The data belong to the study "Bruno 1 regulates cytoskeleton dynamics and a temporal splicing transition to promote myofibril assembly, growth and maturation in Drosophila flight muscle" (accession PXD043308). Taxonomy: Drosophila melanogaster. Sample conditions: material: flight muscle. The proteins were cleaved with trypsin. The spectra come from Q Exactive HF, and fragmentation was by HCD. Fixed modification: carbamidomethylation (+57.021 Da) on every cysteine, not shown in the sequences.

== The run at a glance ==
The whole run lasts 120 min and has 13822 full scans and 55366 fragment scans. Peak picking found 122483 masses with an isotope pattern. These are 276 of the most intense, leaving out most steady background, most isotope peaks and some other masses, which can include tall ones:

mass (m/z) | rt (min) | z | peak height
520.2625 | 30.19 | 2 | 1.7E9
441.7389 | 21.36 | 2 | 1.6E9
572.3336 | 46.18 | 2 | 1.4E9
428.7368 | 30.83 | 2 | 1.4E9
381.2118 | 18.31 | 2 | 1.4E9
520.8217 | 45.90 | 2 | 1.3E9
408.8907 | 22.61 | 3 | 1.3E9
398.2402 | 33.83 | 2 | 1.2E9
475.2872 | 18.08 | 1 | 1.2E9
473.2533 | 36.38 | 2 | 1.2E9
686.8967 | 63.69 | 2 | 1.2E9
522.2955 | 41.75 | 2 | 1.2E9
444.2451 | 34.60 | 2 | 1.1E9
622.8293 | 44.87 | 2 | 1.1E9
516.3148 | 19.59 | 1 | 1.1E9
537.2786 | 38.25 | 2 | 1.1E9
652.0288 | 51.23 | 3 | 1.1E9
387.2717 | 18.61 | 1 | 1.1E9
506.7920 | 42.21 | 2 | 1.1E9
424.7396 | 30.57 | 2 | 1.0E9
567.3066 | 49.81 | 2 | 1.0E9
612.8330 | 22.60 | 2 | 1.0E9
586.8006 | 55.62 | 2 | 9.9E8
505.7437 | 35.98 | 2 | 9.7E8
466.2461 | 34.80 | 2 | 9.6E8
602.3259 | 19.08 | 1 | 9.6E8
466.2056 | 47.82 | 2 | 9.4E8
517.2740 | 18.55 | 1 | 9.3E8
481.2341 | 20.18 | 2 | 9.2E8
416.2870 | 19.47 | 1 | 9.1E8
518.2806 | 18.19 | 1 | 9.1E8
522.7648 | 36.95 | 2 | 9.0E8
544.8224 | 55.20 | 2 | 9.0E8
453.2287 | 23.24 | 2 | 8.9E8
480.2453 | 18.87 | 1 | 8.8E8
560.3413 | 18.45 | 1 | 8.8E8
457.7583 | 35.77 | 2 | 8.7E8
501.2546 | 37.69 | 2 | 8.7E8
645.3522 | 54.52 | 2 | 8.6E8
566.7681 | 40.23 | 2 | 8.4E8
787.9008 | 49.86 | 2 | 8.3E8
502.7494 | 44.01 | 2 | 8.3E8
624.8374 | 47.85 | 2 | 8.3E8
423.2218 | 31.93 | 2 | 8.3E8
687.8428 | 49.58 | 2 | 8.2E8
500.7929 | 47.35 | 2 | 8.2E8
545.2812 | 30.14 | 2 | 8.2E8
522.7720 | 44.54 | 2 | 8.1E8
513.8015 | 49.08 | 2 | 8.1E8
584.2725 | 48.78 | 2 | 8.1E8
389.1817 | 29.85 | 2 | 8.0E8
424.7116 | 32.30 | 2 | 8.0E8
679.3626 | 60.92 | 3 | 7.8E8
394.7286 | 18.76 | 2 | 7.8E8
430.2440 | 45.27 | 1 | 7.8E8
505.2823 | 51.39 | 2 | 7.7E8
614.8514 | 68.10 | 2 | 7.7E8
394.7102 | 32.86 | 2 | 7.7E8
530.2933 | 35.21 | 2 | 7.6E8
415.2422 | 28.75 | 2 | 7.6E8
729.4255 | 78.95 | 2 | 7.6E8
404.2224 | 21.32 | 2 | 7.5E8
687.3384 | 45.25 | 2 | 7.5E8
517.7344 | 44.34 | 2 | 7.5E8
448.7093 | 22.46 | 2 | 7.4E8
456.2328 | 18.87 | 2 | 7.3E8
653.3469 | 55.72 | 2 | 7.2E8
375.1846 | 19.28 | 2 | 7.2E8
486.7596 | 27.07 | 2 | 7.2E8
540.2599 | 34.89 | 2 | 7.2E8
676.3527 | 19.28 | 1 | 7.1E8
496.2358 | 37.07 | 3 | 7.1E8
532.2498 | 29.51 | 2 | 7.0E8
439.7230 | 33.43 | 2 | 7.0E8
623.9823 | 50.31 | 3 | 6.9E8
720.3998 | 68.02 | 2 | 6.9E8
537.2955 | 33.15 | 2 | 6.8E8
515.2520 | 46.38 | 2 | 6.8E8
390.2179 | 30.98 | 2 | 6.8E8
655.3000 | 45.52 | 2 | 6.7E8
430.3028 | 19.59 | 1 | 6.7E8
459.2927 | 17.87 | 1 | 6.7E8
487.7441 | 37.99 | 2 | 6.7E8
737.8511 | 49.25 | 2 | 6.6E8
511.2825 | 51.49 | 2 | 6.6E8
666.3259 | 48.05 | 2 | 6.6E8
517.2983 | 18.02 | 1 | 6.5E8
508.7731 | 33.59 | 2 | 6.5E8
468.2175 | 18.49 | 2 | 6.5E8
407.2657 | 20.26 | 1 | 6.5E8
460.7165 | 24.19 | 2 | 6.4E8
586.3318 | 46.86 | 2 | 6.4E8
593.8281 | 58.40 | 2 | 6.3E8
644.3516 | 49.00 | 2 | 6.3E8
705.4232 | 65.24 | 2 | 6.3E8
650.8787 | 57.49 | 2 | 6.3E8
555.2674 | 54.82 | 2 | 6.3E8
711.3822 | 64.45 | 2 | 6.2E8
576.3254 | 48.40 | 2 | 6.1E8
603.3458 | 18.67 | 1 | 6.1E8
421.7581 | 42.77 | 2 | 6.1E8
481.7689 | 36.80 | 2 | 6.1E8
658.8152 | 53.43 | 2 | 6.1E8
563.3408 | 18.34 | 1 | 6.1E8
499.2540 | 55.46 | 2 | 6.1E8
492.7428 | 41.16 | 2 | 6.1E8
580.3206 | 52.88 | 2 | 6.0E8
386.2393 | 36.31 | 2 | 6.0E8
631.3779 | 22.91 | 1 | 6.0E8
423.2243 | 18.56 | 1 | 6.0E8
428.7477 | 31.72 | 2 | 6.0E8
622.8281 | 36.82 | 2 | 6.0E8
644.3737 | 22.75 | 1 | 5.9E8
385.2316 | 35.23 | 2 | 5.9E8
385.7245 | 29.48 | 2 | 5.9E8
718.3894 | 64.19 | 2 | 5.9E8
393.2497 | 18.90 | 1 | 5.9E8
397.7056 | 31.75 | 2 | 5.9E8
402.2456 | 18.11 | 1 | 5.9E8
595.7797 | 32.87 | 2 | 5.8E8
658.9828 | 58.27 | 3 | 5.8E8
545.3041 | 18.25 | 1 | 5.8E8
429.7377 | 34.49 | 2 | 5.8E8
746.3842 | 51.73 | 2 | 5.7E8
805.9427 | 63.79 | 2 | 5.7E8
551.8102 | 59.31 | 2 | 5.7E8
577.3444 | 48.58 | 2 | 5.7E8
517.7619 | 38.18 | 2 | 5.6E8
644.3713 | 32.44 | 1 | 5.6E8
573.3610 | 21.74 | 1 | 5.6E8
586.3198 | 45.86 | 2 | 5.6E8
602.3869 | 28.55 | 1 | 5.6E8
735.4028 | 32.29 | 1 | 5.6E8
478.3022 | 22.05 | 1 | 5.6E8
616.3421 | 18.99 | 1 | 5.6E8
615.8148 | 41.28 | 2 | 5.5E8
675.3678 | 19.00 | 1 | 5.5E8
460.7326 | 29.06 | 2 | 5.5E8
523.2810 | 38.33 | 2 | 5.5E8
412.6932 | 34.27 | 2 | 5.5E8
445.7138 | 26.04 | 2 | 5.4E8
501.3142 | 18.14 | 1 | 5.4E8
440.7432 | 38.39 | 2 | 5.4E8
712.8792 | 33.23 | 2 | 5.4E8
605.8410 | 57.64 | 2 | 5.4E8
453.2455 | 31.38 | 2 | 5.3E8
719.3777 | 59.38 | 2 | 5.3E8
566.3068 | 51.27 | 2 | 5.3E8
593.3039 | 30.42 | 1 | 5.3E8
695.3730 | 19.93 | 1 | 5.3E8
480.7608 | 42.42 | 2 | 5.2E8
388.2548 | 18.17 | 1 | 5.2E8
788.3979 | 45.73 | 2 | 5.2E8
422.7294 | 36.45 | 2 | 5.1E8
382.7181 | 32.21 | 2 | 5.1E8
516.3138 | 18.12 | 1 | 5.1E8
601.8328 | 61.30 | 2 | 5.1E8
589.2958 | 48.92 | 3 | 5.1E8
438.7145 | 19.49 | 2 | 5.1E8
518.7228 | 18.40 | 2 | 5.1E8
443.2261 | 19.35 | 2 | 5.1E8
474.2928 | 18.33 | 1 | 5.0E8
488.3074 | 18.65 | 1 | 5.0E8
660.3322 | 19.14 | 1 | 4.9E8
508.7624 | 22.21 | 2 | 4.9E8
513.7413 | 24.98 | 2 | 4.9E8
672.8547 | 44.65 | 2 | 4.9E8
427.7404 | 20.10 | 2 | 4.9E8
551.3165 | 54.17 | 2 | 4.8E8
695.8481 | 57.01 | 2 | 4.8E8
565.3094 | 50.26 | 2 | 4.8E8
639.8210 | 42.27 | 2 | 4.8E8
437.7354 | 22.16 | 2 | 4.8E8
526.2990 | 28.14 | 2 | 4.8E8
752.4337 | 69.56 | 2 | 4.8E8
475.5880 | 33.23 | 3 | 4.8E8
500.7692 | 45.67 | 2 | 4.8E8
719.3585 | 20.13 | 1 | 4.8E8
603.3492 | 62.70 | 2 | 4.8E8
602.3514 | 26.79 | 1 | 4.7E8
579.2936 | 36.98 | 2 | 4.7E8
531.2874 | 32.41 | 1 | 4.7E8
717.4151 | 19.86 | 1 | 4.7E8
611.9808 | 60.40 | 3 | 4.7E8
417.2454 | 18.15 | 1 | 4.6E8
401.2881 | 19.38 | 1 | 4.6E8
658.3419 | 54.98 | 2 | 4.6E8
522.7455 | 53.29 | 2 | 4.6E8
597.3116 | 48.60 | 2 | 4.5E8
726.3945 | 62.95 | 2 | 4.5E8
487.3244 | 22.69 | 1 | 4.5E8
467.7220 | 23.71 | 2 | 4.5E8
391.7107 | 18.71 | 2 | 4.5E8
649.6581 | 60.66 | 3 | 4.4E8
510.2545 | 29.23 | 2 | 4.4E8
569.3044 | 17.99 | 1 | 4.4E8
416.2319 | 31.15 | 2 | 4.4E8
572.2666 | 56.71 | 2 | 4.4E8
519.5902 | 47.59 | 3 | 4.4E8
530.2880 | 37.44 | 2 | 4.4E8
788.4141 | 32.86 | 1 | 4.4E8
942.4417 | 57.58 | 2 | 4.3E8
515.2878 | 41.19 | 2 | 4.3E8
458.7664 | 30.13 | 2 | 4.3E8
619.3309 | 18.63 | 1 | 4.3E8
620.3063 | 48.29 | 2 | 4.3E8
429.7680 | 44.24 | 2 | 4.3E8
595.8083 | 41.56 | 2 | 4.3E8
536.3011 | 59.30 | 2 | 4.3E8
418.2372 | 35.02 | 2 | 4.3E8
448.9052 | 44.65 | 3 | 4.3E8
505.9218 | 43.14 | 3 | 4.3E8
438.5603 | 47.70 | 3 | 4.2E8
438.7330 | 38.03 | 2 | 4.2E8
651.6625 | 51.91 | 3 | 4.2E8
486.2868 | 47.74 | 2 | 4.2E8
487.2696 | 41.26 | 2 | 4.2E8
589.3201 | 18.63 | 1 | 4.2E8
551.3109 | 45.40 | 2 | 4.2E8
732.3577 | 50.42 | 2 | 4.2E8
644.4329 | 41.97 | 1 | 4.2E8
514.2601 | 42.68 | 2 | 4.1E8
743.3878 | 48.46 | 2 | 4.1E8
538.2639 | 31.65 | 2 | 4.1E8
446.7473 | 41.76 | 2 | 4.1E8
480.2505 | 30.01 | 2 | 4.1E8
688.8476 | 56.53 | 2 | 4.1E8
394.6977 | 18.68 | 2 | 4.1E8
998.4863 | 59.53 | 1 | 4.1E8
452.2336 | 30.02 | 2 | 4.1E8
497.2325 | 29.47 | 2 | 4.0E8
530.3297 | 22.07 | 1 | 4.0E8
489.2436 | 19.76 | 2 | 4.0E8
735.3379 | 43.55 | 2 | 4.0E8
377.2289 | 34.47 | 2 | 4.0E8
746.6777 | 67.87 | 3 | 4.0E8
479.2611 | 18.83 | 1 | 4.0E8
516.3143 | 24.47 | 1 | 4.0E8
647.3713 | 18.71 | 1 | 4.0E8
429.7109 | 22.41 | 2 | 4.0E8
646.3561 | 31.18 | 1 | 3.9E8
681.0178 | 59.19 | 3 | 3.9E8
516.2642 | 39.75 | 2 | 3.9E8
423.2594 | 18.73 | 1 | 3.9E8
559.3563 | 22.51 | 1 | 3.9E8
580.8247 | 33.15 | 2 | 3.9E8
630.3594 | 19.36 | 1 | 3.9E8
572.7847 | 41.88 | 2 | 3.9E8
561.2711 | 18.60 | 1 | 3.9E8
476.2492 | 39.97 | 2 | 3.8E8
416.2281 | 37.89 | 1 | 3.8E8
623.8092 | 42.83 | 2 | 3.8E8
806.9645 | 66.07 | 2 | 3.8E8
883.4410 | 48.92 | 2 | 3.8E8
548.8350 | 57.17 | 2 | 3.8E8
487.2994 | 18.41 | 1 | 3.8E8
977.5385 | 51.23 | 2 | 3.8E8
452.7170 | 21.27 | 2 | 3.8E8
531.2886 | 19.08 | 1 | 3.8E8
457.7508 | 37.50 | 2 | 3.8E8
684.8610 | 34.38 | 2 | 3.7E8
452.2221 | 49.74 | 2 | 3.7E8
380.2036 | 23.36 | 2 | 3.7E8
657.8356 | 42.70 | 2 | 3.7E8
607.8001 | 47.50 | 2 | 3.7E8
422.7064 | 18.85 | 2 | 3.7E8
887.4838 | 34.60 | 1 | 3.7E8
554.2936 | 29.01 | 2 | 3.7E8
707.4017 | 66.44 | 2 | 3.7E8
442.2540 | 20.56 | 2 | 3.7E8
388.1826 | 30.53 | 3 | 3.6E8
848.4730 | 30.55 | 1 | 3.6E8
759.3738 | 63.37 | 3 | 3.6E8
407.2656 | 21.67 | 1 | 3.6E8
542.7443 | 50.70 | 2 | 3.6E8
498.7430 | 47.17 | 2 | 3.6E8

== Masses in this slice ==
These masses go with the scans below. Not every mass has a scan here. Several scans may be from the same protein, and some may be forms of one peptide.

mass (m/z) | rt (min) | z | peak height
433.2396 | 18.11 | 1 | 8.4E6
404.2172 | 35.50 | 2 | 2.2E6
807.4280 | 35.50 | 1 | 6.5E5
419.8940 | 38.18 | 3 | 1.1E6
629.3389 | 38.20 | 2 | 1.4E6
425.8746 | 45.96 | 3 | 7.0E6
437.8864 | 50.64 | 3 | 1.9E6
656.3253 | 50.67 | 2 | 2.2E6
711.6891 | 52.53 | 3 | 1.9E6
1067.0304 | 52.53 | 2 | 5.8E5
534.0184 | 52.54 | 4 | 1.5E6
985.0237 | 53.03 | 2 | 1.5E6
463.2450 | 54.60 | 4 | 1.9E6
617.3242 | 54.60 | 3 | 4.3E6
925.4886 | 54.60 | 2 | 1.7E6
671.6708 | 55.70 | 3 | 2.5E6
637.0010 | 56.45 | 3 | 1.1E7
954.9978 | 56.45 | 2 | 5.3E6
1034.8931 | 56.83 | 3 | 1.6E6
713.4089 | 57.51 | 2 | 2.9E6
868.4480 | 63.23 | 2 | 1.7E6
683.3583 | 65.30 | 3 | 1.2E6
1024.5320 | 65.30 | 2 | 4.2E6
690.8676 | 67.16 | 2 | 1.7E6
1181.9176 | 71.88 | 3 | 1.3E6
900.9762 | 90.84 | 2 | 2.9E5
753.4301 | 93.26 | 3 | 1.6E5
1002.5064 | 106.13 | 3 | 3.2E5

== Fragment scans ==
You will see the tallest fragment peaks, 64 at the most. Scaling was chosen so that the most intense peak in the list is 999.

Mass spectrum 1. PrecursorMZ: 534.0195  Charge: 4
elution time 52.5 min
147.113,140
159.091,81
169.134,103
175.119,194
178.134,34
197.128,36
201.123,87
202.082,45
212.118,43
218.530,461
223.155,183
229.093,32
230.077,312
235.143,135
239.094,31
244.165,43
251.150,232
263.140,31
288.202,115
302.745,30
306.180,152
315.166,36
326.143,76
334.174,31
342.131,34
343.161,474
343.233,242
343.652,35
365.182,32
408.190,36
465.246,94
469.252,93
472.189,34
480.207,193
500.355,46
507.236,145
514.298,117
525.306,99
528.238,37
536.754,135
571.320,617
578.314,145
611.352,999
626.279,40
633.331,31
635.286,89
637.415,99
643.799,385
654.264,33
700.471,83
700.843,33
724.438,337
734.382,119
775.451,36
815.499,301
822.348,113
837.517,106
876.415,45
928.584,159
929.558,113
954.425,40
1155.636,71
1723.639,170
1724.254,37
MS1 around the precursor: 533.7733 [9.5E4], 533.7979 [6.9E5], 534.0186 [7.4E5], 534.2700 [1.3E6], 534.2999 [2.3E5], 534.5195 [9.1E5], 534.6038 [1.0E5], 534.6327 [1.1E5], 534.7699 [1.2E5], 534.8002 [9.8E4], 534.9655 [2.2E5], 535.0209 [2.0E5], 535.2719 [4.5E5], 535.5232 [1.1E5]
Leading candidate: WSHENPAHLVDIYGGNPVK (prob. 0.99)
From: Staphylococcal nuclease domain-containing protein 1 (Tudor-SN, Q9W0S7)
Marked peaks: y1 (147.113); Imm-W (159.091); int(GGN) (229.093); int(GGNP) (326.143); int(IYG) (334.174); y3 (343.233); int(HLVD) (465.246); b8(2+) (480.207); y5 (514.298); b9-NH3(2+) (528.238); b9(2+) (536.754); y6 (571.320); int(PAHLVD) (633.331); b11-NH3(2+) (635.286); b11(2+) (643.799); b5 (654.264); y7 (734.382); b7 (822.348)

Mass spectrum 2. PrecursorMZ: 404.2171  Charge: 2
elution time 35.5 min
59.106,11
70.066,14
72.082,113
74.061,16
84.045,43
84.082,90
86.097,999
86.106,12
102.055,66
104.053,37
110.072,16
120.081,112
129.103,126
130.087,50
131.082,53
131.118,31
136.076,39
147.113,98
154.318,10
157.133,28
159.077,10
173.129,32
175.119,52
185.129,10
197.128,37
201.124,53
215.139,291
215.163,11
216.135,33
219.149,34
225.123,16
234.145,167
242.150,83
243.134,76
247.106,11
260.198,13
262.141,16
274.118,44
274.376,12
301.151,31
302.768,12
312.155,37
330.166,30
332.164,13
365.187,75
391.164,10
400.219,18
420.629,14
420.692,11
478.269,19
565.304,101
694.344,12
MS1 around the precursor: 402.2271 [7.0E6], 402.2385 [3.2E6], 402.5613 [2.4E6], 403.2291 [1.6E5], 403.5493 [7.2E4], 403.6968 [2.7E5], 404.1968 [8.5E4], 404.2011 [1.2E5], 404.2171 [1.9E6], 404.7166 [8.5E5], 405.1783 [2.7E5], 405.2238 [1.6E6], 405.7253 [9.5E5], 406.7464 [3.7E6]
Leading candidate: LESLMSK (prob. 0.99)
From: Staphylococcal nuclease domain-containing protein 1 (Tudor-SN, Q9W0S7)
Marked peaks: Imm-E-H2O (84.045); Imm-K-NH3 (84.082); Imm-L/I (86.097); Imm-E (102.055); Imm-M (104.053); y1-H2O (129.103); y1-NH3 (130.087); y1 (147.113); int(SL-CO) (173.129); int(SL) (201.124); a2 (215.139); y2-H2O (216.135); b2-H2O (225.123); y2 (234.145); b2 (243.134); b3-H2O (312.155); b3 (330.166); int(SLM) (332.164); y3 (365.187); y4 (478.269); y5 (565.304); y6 (694.344)

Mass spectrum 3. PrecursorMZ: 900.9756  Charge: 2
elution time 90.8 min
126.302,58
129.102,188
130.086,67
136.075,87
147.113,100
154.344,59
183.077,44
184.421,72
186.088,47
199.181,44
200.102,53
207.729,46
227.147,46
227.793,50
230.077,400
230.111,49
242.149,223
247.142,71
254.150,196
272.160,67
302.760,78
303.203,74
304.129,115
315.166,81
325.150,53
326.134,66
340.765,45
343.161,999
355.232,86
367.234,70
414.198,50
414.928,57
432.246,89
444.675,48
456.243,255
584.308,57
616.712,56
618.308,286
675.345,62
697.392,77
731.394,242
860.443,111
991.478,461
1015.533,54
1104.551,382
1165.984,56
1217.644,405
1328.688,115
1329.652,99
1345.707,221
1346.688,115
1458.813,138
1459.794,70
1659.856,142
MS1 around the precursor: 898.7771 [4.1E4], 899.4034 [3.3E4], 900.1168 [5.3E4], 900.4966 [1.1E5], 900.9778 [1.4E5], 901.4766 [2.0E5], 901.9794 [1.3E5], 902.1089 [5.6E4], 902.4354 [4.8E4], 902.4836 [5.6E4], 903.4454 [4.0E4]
Leading candidate: NDLIQLLMELGEEGVK (prob. 0.99)
From: Probable cytochrome P450 6a13 (Cyp6a13, Q9V4U9)
Marked peaks: y1-H2O (129.102); y1-NH3 (130.086); y1 (147.113); b2 (230.077); int(IQ) (242.149); y3 (303.203); a3 (315.166); b3-H2O (325.150); b3-NH3 (326.134); b3 (343.161); int(LIQ) (355.232); y4 (432.246); b4 (456.243); b5 (584.308); y6 (618.308); b6 (697.392); y7 (731.394); y8 (860.443); y9 (991.478); y10 (1104.551); y11 (1217.644); y12-NH3 (1328.688); y12 (1345.707)

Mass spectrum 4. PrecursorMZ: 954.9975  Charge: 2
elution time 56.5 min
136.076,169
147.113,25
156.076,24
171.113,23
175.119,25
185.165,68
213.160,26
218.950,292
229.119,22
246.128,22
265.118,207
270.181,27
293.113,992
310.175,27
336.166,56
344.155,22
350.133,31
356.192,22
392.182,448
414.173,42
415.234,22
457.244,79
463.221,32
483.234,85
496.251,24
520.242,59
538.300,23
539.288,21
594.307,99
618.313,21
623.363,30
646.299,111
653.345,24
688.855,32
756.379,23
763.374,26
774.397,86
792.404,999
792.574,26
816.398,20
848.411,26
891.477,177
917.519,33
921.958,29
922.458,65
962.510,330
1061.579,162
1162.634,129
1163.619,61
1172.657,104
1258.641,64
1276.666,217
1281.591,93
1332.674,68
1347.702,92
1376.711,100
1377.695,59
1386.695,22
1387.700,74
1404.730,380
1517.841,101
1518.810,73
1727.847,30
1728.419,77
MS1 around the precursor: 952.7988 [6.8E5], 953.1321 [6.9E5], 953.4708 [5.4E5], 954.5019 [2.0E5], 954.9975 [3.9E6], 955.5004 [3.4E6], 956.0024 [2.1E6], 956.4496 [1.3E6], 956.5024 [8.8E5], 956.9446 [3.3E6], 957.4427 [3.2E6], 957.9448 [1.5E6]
Leading candidate: YEVIGANTVAVPTHFYK (prob. 0.99)
From: Endonuclease (EndoG, Q7JXB9)
Marked peaks: Imm-Y (136.076); y1 (147.113); int(IG) (171.113); int(VI-CO) (185.165); int(VI) (213.160); int(EV) (229.119); a2 (265.118); int(VIG) (270.181); b2 (293.113); y2 (310.175); int(PTH) (336.166); int(GANT) (344.155); int(IGAN) (356.192); b3 (392.182); y3 (457.244); int(PTHF) (483.234); y4 (594.307); int(PTHFY) (646.299); y6-H2O (774.397); y6 (792.404); b8 (848.411); y7 (891.477); y8 (962.510); y9 (1061.579); y10 (1162.634); y11 (1276.666); y12 (1347.702); y13-NH3 (1387.700); y13 (1404.730)

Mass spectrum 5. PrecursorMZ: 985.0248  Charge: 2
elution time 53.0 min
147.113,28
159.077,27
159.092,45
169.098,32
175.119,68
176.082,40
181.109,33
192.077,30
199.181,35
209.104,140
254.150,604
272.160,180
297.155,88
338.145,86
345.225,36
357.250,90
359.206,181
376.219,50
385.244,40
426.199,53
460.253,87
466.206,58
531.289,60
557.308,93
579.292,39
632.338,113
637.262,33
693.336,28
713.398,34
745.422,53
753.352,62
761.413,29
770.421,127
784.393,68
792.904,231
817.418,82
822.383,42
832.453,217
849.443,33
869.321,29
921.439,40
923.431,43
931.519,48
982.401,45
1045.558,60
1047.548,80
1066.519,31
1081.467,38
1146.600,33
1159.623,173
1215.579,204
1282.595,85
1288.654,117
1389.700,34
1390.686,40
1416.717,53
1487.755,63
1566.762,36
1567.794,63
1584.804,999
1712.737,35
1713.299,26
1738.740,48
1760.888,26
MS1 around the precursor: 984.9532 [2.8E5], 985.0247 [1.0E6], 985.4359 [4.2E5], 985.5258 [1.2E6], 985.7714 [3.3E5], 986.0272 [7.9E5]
Leading candidate: ASLIPAQENNVSLTATPSR (prob. 0.99)
From: Endonuclease (EndoG, Q7JXB9)
Marked peaks: b2 (159.077); int(PA) (169.098); y1 (175.119); b3-H2O (254.150); b3 (272.160); int(PAQ) (297.155); a4 (357.250); y3 (359.206); b4 (385.244); int(PAQE) (426.199); y4 (460.253); y5 (531.289); y6 (632.338); y7 (745.422); y15-NH3(2+) (784.393); y15(2+) (792.904); y8 (832.453); y16(2+) (849.443); y9 (931.519); y10 (1045.558); y11 (1159.623); y12 (1288.654); y13 (1416.717); y14 (1487.755); y15-NH3 (1567.794); y15 (1584.804)

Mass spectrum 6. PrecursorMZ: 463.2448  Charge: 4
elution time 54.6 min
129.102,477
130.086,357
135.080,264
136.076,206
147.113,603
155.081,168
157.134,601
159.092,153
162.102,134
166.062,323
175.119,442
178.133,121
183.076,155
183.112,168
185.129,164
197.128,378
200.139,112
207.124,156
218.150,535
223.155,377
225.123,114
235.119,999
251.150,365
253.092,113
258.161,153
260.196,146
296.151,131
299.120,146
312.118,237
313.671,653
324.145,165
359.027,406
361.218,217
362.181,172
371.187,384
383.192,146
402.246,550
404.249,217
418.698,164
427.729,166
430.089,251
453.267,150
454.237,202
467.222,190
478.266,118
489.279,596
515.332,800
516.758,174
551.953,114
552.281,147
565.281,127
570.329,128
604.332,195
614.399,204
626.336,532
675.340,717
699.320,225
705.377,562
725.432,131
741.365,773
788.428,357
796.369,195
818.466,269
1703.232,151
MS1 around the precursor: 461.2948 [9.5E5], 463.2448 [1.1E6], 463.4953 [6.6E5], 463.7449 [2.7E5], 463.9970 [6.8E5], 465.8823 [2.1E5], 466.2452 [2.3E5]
Leading candidate: VPHWVFEHLTAESVAK (prob. 0.99)
From: Endonuclease (EndoG, Q7JXB9)
Marked peaks: y1-H2O (129.102); y1-NH3 (130.086); y1 (147.113); Imm-W (159.092); b2 (197.128); y2-H2O (200.139); y2 (218.150); y4 (404.249); y9(2+) (478.266); b8(2+) (516.758); y14(3+) (551.953); y6 (604.332); y7 (705.377); y8 (818.466)

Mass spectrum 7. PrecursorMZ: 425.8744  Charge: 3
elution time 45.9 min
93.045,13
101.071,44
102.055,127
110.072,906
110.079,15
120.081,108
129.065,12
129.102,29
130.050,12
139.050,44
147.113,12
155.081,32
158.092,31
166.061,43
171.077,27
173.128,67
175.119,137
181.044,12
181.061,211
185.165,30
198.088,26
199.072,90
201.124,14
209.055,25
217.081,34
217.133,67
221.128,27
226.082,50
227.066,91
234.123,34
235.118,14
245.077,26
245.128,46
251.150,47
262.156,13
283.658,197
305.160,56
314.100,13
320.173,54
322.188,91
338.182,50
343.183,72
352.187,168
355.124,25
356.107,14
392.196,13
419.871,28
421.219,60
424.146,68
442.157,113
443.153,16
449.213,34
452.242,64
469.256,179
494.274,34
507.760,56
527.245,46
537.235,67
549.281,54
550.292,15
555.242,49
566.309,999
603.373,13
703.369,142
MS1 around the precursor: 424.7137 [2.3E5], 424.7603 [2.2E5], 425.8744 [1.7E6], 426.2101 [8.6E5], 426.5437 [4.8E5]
Leading candidate: QDESIHPFFR (prob. 0.99)
From: Endonuclease (EndoG, Q7JXB9)
Marked peaks: a1 (101.071); Imm-E (102.055); Imm-H (110.072); Imm-F (120.081); y1-NH3 (158.092); int(SI-CO) (173.128); y1 (175.119); int(ES-H2O) (199.072); int(SI) (201.124); int(ES) (217.081); int(PF-CO) (217.133); b2-H2O (226.082); b2-NH3 (227.066); int(HP) (235.118); int(DE) (245.077); int(PF) (245.128); int(IH) (251.150); y4(2+) (283.658); y2-NH3 (305.160); int(SIH-H2O) (320.173); y2 (322.188); int(SIH) (338.182); y5(2+) (352.187); b3-H2O (355.124); b3-NH3 (356.107); int(PFF) (392.196); precursor-H2O(3+) (419.871); b4-H2O (442.157); y7(2+) (452.242); y3 (469.256); y8-H2O(2+) (507.760); y4-NH3 (549.281); b5-H2O (555.242); y4 (566.309); y5 (703.369)

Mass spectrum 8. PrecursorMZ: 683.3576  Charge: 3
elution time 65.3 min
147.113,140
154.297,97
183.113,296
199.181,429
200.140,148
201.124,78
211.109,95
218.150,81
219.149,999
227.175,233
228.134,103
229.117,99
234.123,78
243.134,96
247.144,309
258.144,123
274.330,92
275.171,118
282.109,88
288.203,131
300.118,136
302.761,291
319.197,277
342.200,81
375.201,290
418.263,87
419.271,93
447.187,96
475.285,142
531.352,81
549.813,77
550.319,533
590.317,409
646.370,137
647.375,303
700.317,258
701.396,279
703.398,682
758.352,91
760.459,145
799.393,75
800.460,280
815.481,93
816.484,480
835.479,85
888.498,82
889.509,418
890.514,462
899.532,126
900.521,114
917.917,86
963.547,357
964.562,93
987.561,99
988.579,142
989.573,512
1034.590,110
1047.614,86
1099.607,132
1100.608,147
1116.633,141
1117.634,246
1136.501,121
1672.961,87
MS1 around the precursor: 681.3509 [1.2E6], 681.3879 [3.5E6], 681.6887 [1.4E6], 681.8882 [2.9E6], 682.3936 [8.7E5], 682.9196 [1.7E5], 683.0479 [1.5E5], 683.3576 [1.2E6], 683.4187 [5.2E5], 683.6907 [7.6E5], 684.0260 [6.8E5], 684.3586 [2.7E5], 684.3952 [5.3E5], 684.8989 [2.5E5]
Leading candidate: ILEDNDVSQAFLIDTVQK (prob. 0.99)
From: Apolipoprotein D (NLaz, M9PBN2)
Marked peaks: y1 (147.113); a2 (199.181); b2 (227.175); y2-NH3 (258.144); y2 (275.171); int(LID) (342.200); y4 (475.285); y5 (590.317); b6 (700.317); y6 (703.398); b7 (799.393); y7 (816.484); y8 (963.547); y9 (1034.590)

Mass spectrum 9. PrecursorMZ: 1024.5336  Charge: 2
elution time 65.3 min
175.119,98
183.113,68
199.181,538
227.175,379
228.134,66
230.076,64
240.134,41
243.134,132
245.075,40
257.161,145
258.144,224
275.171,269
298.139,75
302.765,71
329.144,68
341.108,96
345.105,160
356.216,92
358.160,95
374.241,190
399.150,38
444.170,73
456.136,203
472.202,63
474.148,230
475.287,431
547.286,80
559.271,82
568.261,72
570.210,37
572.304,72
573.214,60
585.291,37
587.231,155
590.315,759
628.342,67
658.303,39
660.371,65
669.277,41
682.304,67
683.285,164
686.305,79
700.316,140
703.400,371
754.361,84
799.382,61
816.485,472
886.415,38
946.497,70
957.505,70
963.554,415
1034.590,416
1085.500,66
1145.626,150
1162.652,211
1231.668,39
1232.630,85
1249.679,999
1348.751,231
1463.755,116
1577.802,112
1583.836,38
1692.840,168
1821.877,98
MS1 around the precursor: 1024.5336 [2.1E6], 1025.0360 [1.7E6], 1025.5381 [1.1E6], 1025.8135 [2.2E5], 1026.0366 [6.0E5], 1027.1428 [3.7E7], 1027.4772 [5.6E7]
Same neutral mass as scan 8, at another charge and at about the same time. Shared peaks include scan 8's b7, y2, y4, y5, y6, y7, y8 and y9.
Leading candidate: ILEDNDVSQAFLIDTVQK (prob. 0.99)
From: Apolipoprotein D (NLaz, M9PBN2)
Marked peaks: a2 (199.181); b2 (227.175); int(VQ) (228.134); int(DN) (230.076); int(LE) (243.134); int(ED) (245.075); y2-H2O (257.161); y2-NH3 (258.144); y2 (275.171); int(NDV) (329.144); int(DND) (345.105); b3 (356.216); int(LED) (358.160); y3 (374.241); int(DNDV) (444.170); int(LEDN) (472.202); int(EDND) (474.148); y4 (475.287); b5-NH3 (568.261); y5-H2O (572.304); b5 (585.291); y5 (590.315); b6-H2O (682.304); b6-NH3 (683.285); b6 (700.316); y6 (703.400); b7 (799.382); y7 (816.485); b8 (886.415); y8 (963.554); y9 (1034.590); b10 (1085.500); y10-NH3 (1145.626); y10 (1162.652); y11-H2O (1231.668); y11 (1249.679); y12 (1348.751); y13 (1463.755); y14 (1577.802); y15 (1692.840); y16 (1821.877)

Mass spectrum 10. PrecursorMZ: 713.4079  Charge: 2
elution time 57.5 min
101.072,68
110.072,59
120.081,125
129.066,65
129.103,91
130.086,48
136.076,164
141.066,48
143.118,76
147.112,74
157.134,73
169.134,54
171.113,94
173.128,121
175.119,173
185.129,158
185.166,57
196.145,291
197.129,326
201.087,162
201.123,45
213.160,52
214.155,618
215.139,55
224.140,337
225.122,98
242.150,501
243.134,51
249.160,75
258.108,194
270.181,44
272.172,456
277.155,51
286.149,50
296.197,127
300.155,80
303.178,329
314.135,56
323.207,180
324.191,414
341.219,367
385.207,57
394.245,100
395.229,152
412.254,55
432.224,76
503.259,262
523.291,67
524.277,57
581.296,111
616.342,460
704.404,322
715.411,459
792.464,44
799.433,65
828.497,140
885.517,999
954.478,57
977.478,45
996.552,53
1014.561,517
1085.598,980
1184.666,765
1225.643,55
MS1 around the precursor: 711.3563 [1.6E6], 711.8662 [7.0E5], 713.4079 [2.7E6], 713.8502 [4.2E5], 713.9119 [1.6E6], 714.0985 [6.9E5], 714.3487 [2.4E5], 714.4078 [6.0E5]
Leading candidate: QLVAEGLVLAEQR (prob. 0.99)
From: Staphylococcal nuclease domain-containing protein 1 (Tudor-SN, Q9W0S7)
Marked peaks: a1 (101.072); int(VA-CO) (143.118); int(LA-CO) (157.134); int(VA) (171.113); y1 (175.119); int(LA) (185.129); int(LV-CO) (185.166); int(AE) (201.087); int(LV) (213.160); a2 (214.155); b2-H2O (224.140); b2-NH3 (225.122); b2 (242.150); int(EQ) (258.108); int(GLV) (270.181); y2-NH3 (286.149); int(VAE) (300.155); y2 (303.178); b3-H2O (323.207); b3-NH3 (324.191); b3 (341.219); b4-H2O (394.245); b4-NH3 (395.229); b4 (412.254); y3 (432.224); y4 (503.259); b5-H2O (523.291); b5-NH3 (524.277); b6-NH3 (581.296); y5 (616.342); precursor-H2O(2+) (704.404); y6 (715.411); b8-H2O (792.464); y7 (828.497); y8 (885.517); y9-H2O (996.552); y9 (1014.561); y10 (1085.598); y11 (1184.666)

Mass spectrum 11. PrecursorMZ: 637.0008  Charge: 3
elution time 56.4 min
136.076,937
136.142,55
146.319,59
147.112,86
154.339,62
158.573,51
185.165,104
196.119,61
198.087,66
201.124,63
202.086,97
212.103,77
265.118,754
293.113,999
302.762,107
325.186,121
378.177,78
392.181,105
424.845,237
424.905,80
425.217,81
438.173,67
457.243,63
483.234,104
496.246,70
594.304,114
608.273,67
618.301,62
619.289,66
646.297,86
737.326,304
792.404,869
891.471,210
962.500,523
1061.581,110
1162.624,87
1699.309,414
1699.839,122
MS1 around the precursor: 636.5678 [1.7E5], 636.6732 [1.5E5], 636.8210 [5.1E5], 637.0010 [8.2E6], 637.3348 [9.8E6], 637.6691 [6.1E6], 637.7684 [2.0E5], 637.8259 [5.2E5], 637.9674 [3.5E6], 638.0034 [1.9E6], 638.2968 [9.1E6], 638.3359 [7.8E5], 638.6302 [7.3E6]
Same neutral mass as scan 4, in a different charge state and at about the same time. The peaks in common include that scan's y1, y3, y4, y6, y7, y8, y9 and y10.
Leading candidate: YEVIGANTVAVPTHFYK (prob. 0.99)
From: Endonuclease (EndoG, Q7JXB9)
Marked peaks: Imm-Y (136.076); y1 (147.112); int(TV) (201.124); a2 (265.118); b2 (293.113); b3 (392.181); y3 (457.243); int(PTHF) (483.234); y4 (594.304); int(PTHFY) (646.297); y6 (792.404); y7 (891.471); y8 (962.500); y9 (1061.581); y10 (1162.624)

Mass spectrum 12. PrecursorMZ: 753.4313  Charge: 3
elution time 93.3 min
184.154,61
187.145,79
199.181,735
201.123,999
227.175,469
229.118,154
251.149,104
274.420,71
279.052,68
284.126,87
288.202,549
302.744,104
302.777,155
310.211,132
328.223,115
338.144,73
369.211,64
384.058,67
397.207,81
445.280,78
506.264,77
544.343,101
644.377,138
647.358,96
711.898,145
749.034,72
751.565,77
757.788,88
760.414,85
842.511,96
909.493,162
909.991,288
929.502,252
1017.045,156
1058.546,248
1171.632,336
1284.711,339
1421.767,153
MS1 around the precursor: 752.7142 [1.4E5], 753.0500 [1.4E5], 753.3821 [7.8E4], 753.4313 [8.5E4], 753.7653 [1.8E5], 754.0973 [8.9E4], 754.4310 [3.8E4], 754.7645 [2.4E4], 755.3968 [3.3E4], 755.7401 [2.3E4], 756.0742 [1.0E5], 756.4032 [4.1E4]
Leading candidate: LITLPDAIHLLEGLDQLDLR (prob. 0.99)
From: Protein flightless-1 (fliI, Q24020)
Marked peaks: a2 (199.181); int(LD-CO) (201.123); b2 (227.175); int(LD) (229.118); int(IH) (251.149); int(PDA) (284.126); y2 (288.202); b3-H2O (310.211); b3 (328.223); int(LPDA) (397.207); y5 (644.377); y16(2+) (909.493); y16(2+) iso1 (909.991); y8 (929.502); y9 (1058.546); y10 (1171.632); y11 (1284.711); y12 (1421.767)

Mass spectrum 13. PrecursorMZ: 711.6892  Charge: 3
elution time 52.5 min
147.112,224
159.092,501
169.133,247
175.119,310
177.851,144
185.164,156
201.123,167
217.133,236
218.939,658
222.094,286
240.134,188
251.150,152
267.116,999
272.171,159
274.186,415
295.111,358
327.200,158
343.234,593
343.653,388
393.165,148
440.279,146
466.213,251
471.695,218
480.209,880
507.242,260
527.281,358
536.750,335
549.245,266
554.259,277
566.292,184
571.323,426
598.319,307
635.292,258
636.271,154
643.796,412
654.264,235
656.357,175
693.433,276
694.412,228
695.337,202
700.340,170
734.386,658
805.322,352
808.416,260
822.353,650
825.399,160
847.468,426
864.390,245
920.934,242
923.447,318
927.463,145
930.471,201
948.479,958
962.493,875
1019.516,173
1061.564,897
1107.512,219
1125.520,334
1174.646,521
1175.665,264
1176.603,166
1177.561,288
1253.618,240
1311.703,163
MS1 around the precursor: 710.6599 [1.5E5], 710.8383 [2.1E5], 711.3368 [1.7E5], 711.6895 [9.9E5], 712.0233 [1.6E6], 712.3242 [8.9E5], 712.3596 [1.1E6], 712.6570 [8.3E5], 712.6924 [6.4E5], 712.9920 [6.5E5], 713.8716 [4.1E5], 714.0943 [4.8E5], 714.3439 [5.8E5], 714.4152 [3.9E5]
The same neutral mass as scan 1, in a different charge state and at about the same time. Recurring here: that scan's b7, b8(2+), b9(2+), b11(2+), y1, y3, y6 and y7.
Leading candidate: WSHENPAHLVDIYGGNPVK (prob. 0.99)
From: Staphylococcal nuclease domain-containing protein 1 (Tudor-SN, Q9W0S7)
Marked peaks: y1 (147.112); Imm-W (159.092); int(HL) (251.150); y3 (343.234); b3-H2O (393.165); b8-NH3(2+) (471.695); b8(2+) (480.209); b9(2+) (536.750); y6 (571.323); b11-NH3(2+) (635.292); b11(2+) (643.796); b5 (654.264); y12(2+) (656.357); b12(2+) (700.340); y7 (734.386); b7-NH3 (805.322); b7 (822.353); y8 (847.468); y17(2+) (930.471); y9 (962.493); y10 (1061.564); y11 (1174.646); y12 (1311.703)

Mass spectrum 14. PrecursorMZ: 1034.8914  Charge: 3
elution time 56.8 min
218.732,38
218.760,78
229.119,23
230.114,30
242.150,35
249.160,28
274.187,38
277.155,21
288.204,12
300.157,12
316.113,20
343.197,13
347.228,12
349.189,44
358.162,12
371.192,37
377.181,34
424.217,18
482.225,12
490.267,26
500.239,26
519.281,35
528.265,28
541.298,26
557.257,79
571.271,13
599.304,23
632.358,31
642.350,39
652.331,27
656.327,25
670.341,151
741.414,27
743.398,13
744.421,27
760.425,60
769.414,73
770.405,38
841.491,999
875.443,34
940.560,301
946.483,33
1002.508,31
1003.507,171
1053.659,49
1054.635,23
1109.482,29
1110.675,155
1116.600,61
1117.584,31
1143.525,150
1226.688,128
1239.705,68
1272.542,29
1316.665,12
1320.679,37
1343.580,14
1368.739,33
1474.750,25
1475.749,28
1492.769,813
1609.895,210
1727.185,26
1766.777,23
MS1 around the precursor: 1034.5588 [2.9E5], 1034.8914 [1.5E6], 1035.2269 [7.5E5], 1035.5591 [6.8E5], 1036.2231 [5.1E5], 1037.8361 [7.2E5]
Leading candidate: unknown

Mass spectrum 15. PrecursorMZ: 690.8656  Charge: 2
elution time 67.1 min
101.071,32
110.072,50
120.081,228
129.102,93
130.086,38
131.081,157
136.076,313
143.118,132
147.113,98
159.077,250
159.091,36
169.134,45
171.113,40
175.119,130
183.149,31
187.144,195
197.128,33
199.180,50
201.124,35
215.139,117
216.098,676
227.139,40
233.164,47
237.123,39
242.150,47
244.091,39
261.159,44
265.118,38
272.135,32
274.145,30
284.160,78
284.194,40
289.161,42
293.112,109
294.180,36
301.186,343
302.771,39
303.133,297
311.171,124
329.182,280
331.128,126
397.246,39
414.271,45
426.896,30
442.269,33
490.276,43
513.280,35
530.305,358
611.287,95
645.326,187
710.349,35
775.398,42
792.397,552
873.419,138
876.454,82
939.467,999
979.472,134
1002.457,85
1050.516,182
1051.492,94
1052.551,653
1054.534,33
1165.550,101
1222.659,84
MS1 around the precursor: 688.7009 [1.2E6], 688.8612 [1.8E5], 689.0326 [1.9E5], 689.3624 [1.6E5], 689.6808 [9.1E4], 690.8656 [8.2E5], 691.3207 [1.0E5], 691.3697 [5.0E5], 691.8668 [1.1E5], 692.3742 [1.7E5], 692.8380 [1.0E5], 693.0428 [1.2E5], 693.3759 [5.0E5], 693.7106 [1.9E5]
Leading candidate: SAGLLFFDQINR (prob. 0.99)
From: Endonuclease (EndoG, Q7JXB9)
Marked peaks: Imm-Q (101.071); Imm-F (120.081); a2 (131.081); int(GL-CO) (143.118); b2 (159.077); int(GL) (171.113); y1 (175.119); b3 (216.098); int(LF-CO) (233.164); int(QI) (242.150); int(DQ) (244.091); int(LF) (261.159); y2-NH3 (272.135); int(GLL) (284.194); y2 (289.161); a4 (301.186); b4-H2O (311.171); b4 (329.182); a5 (414.271); b5 (442.269); y4-NH3 (513.280); y4 (530.305); y5 (645.326); y6 (792.397); y7 (939.467); y8 (1052.551); y10 (1222.659)

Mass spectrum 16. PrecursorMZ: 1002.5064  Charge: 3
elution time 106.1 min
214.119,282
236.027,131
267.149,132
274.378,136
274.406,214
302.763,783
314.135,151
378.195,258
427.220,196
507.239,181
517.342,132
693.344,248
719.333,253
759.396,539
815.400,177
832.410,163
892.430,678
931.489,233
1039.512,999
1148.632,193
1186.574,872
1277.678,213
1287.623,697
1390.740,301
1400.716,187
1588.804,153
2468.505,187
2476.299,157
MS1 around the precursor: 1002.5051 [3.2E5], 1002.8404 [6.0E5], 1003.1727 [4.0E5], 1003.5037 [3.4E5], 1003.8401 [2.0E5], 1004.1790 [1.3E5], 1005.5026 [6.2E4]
Leading candidate: VNYENVIVTEITETLTFFAQSVESGSK (prob. 0.90)
From: Staphylococcal nuclease domain-containing protein 1 (Tudor-SN, Q9W0S7)
Marked peaks: b2 (214.119); y4 (378.195); y5 (507.239); y7 (693.344); b6 (719.333); b7-NH3 (815.400); b7 (832.410); y9 (892.430); b8 (931.489); y10 (1039.512); y11 (1186.574); y12 (1287.623); y13 (1400.716); b14-NH3 (1588.804)

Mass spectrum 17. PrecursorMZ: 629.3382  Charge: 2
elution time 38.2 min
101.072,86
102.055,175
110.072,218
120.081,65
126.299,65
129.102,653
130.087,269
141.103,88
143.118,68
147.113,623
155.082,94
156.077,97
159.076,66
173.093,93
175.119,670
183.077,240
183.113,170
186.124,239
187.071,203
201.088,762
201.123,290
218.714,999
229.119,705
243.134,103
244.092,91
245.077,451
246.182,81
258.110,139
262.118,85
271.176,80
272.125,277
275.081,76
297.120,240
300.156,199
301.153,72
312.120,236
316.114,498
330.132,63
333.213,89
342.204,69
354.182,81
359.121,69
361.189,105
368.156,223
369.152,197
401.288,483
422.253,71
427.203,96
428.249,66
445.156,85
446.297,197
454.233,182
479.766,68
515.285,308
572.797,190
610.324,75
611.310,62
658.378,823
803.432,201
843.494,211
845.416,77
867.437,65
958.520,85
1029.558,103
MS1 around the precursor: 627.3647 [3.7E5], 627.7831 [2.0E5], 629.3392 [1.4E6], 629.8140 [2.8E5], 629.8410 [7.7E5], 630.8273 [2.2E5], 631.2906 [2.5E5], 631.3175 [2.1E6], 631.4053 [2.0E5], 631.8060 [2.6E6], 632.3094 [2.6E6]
Leading candidate: LDADGKPDLSVK (prob. 0.99)
From: Staphylococcal nuclease domain-containing protein 1 (Tudor-SN, Q9W0S7)
Marked peaks: y1-H2O (129.102); y1-NH3 (130.087); y1 (147.113); a2 (201.123); b2 (229.119); int(ADG) (244.092); y2 (246.182); b3 (300.156); int(DGK) (301.153); y3 (333.213); int(DADG) (359.121); y8(2+) (422.253); y4 (446.297); b9-H2O(2+) (454.233); y9(2+) (479.766); y10(2+) (515.285); y11(2+) (572.797); y6 (658.378); y8 (843.494); y9 (958.520); y10 (1029.558)

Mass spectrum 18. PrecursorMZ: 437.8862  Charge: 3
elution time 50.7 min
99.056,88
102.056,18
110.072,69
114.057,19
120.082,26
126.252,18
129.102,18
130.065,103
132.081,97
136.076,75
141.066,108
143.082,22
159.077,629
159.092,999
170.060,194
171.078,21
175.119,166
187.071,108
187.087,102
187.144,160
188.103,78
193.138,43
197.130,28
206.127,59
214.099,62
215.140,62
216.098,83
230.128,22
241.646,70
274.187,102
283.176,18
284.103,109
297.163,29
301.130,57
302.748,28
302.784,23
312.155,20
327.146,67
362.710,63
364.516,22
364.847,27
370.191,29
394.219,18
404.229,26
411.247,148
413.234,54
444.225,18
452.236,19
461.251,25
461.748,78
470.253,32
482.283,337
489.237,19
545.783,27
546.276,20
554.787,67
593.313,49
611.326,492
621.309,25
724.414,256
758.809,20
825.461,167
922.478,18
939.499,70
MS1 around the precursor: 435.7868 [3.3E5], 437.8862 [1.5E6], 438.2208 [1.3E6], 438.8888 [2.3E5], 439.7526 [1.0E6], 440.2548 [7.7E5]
Leading candidate: DAWNTLEAHVR (prob. 0.99)
From: Endonuclease (EndoG, Q7JXB9)
Marked peaks: Imm-E (102.056); Imm-H (110.072); a2 (159.077); Imm-W (159.092); y1 (175.119); b2 (187.071); int(TL-CO) (187.144); int(NT-CO) (188.103); int(TL-H2O) (197.130); y3(2+) (206.127); int(TL) (215.140); int(NT) (216.098); y4(2+) (241.646); y2 (274.187); y5-H2O(2+) (297.163); int(WN) (301.130); y6(2+) (362.710); y3-NH3 (394.219); y7-H2O(2+) (404.229); y3 (411.247); y7(2+) (413.234); y8-H2O(2+) (461.251); y8-NH3(2+) (461.748); y8(2+) (470.253); y4 (482.283); y9-NH3(2+) (554.787); y5-H2O (593.313); y5 (611.326); y6 (724.414); y7 (825.461); y8-NH3 (922.478); y8 (939.499)

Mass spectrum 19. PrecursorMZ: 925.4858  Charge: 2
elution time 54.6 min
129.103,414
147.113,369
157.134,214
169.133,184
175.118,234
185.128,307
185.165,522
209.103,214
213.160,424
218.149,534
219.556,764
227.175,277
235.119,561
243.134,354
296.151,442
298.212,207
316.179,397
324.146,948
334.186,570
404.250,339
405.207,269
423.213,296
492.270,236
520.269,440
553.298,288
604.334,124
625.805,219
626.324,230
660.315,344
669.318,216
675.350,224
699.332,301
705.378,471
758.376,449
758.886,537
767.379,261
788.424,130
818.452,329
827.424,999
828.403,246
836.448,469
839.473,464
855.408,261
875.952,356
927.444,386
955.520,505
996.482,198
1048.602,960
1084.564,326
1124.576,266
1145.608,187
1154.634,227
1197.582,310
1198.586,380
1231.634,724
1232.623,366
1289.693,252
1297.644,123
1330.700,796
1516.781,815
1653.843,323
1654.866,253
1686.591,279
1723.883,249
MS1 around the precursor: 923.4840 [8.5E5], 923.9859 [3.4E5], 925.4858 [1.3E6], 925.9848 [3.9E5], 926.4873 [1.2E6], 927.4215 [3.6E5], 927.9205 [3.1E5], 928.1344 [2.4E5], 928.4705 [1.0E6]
Same neutral mass as scan 6, in a different charge state and at about the same time. Recurring here: that scan's y1, y2, y4, y6 and y7.
Leading candidate: VPHWVFEHLTAESVAK (prob. 0.99)
From: Endonuclease (EndoG, Q7JXB9)
Marked peaks: y1-H2O (129.103); y1 (147.113); a2 (169.133); y2 (218.149); int(PH) (235.119); int(HW-CO) (296.151); b3-H2O (316.179); int(HW) (324.146); b3 (334.186); y4 (404.250); int(HWV) (423.213); a4 (492.270); b4 (520.269); y6 (604.334); y7 (705.378); b13-H2O(2+) (758.376); y13(2+) (758.886); b13(2+) (767.379); y14(2+) (827.424); y15(2+) (875.952); y9 (955.520); y10 (1084.564); y11 (1231.634); y12 (1330.700); y13 (1516.781); y14 (1653.843)

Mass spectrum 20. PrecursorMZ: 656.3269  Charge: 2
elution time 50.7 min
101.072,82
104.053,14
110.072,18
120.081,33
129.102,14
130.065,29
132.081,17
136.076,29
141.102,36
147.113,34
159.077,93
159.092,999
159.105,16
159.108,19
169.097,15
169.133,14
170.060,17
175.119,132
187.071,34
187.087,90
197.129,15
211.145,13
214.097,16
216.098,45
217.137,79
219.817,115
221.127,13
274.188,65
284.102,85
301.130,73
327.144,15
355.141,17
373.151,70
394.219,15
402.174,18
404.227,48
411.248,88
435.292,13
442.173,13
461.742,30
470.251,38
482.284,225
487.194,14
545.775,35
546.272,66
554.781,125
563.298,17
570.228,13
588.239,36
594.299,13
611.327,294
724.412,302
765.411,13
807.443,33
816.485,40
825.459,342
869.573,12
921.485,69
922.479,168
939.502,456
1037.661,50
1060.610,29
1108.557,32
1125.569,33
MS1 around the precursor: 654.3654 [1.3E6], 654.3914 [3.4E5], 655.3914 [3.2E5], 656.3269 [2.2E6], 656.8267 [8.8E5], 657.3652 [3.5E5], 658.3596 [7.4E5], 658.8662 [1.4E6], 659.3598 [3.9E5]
The same neutral mass as scan 18, in a different charge state and at about the same time. Shared peaks include scan 18's y2, y3, y4, y5, y6, y7, y8 and y8(2+).
Leading candidate: DAWNTLEAHVR (prob. 0.99)
From: Endonuclease (EndoG, Q7JXB9)
Marked peaks: Imm-H (110.072); a2 (159.077); Imm-W (159.092); y1 (175.119); b2 (187.071); int(NT) (216.098); y2 (274.188); int(WN) (301.130); b3-H2O (355.141); b3 (373.151); y3-NH3 (394.219); int(WNT) (402.174); y7-H2O(2+) (404.227); y3 (411.248); y8-NH3(2+) (461.742); y8(2+) (470.251); y4 (482.284); b4 (487.194); y9-NH3(2+) (554.781); y9(2+) (563.298); b5-H2O (570.228); b5 (588.239); y5-NH3 (594.299); y5 (611.327); y6 (724.412); y7-H2O (807.443); y7 (825.459); y8-H2O (921.485); y8-NH3 (922.479); y8 (939.502); y9-NH3 (1108.557)

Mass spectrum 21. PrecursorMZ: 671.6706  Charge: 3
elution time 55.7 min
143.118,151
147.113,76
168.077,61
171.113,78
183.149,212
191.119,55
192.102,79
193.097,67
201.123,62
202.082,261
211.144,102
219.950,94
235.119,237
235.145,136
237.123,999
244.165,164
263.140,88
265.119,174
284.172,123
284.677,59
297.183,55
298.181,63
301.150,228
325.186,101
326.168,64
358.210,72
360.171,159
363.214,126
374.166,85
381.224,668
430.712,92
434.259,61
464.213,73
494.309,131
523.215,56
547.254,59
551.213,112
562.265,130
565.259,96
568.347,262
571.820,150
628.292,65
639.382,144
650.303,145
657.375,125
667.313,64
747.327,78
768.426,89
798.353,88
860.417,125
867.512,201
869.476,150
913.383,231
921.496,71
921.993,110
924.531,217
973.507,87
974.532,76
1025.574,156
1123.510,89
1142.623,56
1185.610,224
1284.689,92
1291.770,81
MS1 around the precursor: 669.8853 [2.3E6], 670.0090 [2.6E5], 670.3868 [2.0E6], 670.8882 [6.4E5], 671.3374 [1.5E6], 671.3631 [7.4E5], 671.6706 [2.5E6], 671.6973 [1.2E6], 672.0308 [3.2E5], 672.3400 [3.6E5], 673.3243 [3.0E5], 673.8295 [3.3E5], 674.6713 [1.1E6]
Leading candidate: TYSNVYVCTGPLYLPHK picked at isotope +1 (prob. 0.99)
From: Endonuclease (EndoG, Q7JXB9)
Marked peaks: y1 (147.113); y3(2+) (191.119); a2 (237.123); b2 (265.119); y2 (284.172); int(SNV) (301.150); y3-H2O (363.214); y3 (381.224); y7(2+) (434.259); int(YSNV) (464.213); y4 (494.309); b5-H2O (547.254); b5 (565.259); y5 (657.375); y7 (867.512); y8 (924.531); y9 (1025.574); y10 (1185.610); y11 (1284.689)

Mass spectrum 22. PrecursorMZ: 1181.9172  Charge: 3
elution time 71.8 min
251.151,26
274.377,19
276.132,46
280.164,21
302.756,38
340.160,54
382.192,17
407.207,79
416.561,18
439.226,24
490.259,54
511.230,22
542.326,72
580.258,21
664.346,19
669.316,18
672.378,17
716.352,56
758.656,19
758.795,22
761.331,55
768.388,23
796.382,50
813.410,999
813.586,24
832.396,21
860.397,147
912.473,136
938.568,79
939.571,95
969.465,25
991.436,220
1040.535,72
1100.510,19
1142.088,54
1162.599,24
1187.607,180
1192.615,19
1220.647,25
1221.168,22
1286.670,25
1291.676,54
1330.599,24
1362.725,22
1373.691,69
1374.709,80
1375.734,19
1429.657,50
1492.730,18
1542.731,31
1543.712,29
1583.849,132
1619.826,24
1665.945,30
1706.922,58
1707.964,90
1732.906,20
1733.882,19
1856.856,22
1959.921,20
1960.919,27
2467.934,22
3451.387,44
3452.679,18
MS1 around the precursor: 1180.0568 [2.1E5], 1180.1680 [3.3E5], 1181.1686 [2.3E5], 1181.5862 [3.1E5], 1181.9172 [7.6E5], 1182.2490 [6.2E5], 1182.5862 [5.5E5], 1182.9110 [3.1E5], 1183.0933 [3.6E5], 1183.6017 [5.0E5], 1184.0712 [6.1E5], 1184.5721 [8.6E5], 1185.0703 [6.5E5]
Leading candidate: LHMESYVMPNQVISNDTPISVFQVPPESVER picked at isotope +1 (prob. 0.95)
From: Endonuclease (EndoG, Q7JXB9)
Marked peaks: b2 (251.151); int(FQ) (276.132); int(PNQ) (340.160); b3 (382.192); y7(2+) (407.207); int(PNQV) (439.226); y4 (490.259); b4 (511.230); b5-H2O (580.258); y6 (716.352); b6 (761.331); y7-NH3 (796.382); y7 (813.410); a7 (832.396); b7 (860.397); y8 (912.473); b8 (991.436); y9 (1040.535); y21-NH3(2+) (1162.599); y10 (1187.607); y11 (1286.670); b11 (1330.599); y12 (1373.691); b12 (1429.657); b13 (1542.731); y14 (1583.849); b17 (1959.921); b17 iso1 (1960.919)

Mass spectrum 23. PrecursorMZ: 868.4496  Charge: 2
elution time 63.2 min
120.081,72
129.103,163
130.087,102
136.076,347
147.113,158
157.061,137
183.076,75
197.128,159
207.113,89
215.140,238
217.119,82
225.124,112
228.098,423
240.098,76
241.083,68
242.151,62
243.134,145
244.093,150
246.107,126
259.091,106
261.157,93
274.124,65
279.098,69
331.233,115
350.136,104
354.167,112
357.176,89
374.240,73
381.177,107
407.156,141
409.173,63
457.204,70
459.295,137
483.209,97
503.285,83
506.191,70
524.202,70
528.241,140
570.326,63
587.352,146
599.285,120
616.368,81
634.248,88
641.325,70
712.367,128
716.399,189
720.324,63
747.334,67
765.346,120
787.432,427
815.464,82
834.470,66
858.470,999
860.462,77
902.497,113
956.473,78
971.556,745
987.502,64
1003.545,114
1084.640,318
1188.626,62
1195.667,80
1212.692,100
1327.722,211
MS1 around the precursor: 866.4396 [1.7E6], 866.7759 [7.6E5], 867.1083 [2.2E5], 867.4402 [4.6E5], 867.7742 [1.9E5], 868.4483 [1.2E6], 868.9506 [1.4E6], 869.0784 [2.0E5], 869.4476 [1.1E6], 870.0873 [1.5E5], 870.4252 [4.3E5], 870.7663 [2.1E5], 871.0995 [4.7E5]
Leading candidate: SSAYDQLIAAEQQAIK (prob. 0.99)
From: Staphylococcal nuclease domain-containing protein 1 (Tudor-SN, Q9W0S7)
Marked peaks: y1-H2O (129.103); y1-NH3 (130.087); Imm-Y (136.076); y1 (147.113); b2-H2O (157.061); b3-H2O (228.098); int(QL) (242.151); int(DQ) (244.093); b3 (246.107); int(YD) (279.098); y3 (331.233); int(AYD) (350.136); int(DQL) (357.176); a4 (381.177); int(YDQ) (407.156); b4 (409.173); int(AEQQ) (457.204); y4 (459.295); b5-H2O (506.191); b5 (524.202); y5-NH3 (570.326); y5 (587.352); b6-H2O (634.248); y6 (716.399); b7-H2O (747.334); b7 (765.346); y7 (787.432); y8 (858.470); y9 (971.556); y10 (1084.640); y11-NH3 (1195.667); y11 (1212.692); y12 (1327.722)

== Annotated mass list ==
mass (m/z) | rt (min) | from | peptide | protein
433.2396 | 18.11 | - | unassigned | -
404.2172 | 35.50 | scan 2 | LESLMSK | Tudor-SN
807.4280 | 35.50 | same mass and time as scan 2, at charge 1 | LESLMSK | Tudor-SN
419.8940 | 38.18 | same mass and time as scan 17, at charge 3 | LDADGKPDLSVK | Tudor-SN
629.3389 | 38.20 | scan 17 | LDADGKPDLSVK | Tudor-SN
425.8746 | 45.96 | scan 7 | QDESIHPFFR | EndoG
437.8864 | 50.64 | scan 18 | DAWNTLEAHVR | EndoG
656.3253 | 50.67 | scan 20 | DAWNTLEAHVR | EndoG
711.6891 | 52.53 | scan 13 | WSHENPAHLVDIYGGNPVK | Tudor-SN
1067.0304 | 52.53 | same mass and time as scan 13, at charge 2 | WSHENPAHLVDIYGGNPVK | Tudor-SN
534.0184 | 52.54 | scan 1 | WSHENPAHLVDIYGGNPVK | Tudor-SN
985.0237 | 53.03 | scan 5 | ASLIPAQENNVSLTATPSR | EndoG
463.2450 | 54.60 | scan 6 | VPHWVFEHLTAESVAK | EndoG
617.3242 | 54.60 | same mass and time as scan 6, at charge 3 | VPHWVFEHLTAESVAK | EndoG
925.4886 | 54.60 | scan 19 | VPHWVFEHLTAESVAK | EndoG
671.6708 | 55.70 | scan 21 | TYSNVYVCTGPLYLPHK picked at isotope +1 | EndoG
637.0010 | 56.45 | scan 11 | YEVIGANTVAVPTHFYK | EndoG
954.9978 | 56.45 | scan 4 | YEVIGANTVAVPTHFYK | EndoG
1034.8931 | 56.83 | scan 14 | unassigned | -
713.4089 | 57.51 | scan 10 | QLVAEGLVLAEQR | Tudor-SN
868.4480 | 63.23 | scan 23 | SSAYDQLIAAEQQAIK | Tudor-SN
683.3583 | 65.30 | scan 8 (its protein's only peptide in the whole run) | ILEDNDVSQAFLIDTVQK | NLaz (rests on one peptide)
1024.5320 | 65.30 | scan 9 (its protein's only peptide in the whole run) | ILEDNDVSQAFLIDTVQK | NLaz (rests on one peptide)
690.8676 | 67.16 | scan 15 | SAGLLFFDQINR | EndoG
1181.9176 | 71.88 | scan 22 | LHMESYVMPNQVISNDTPISVFQVPPESVER picked at isotope +1 | EndoG
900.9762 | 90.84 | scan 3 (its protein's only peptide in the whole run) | NDLIQLLMELGEEGVK | Cyp6a13 (rests on one peptide)
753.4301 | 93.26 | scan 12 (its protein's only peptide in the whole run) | LITLPDAIHLLEGLDQLDLR | fliI (rests on one peptide)
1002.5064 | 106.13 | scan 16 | VNYENVIVTEITETLTFFAQSVESGSK | Tudor-SN

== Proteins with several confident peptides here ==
- Scans 1, 2, 10, 13, 16, 17 and 23: 6 peptides of Staphylococcal nuclease domain-containing protein 1 (Tudor-SN, Q9W0S7). These scans cover residues 180-198, 235-246, 482-497, 700-733 and 873-885 of its 926 residues.
- Scans 4, 5, 6, 7, 11, 15, 18, 19, 20, 21 and 22: 8 peptides of Endonuclease (EndoG, Q7JXB9). These scans cover residues 54-72, 103-118, 131-140, 189-199, 204-220, 230-246 and 257-299 of its 310 residues.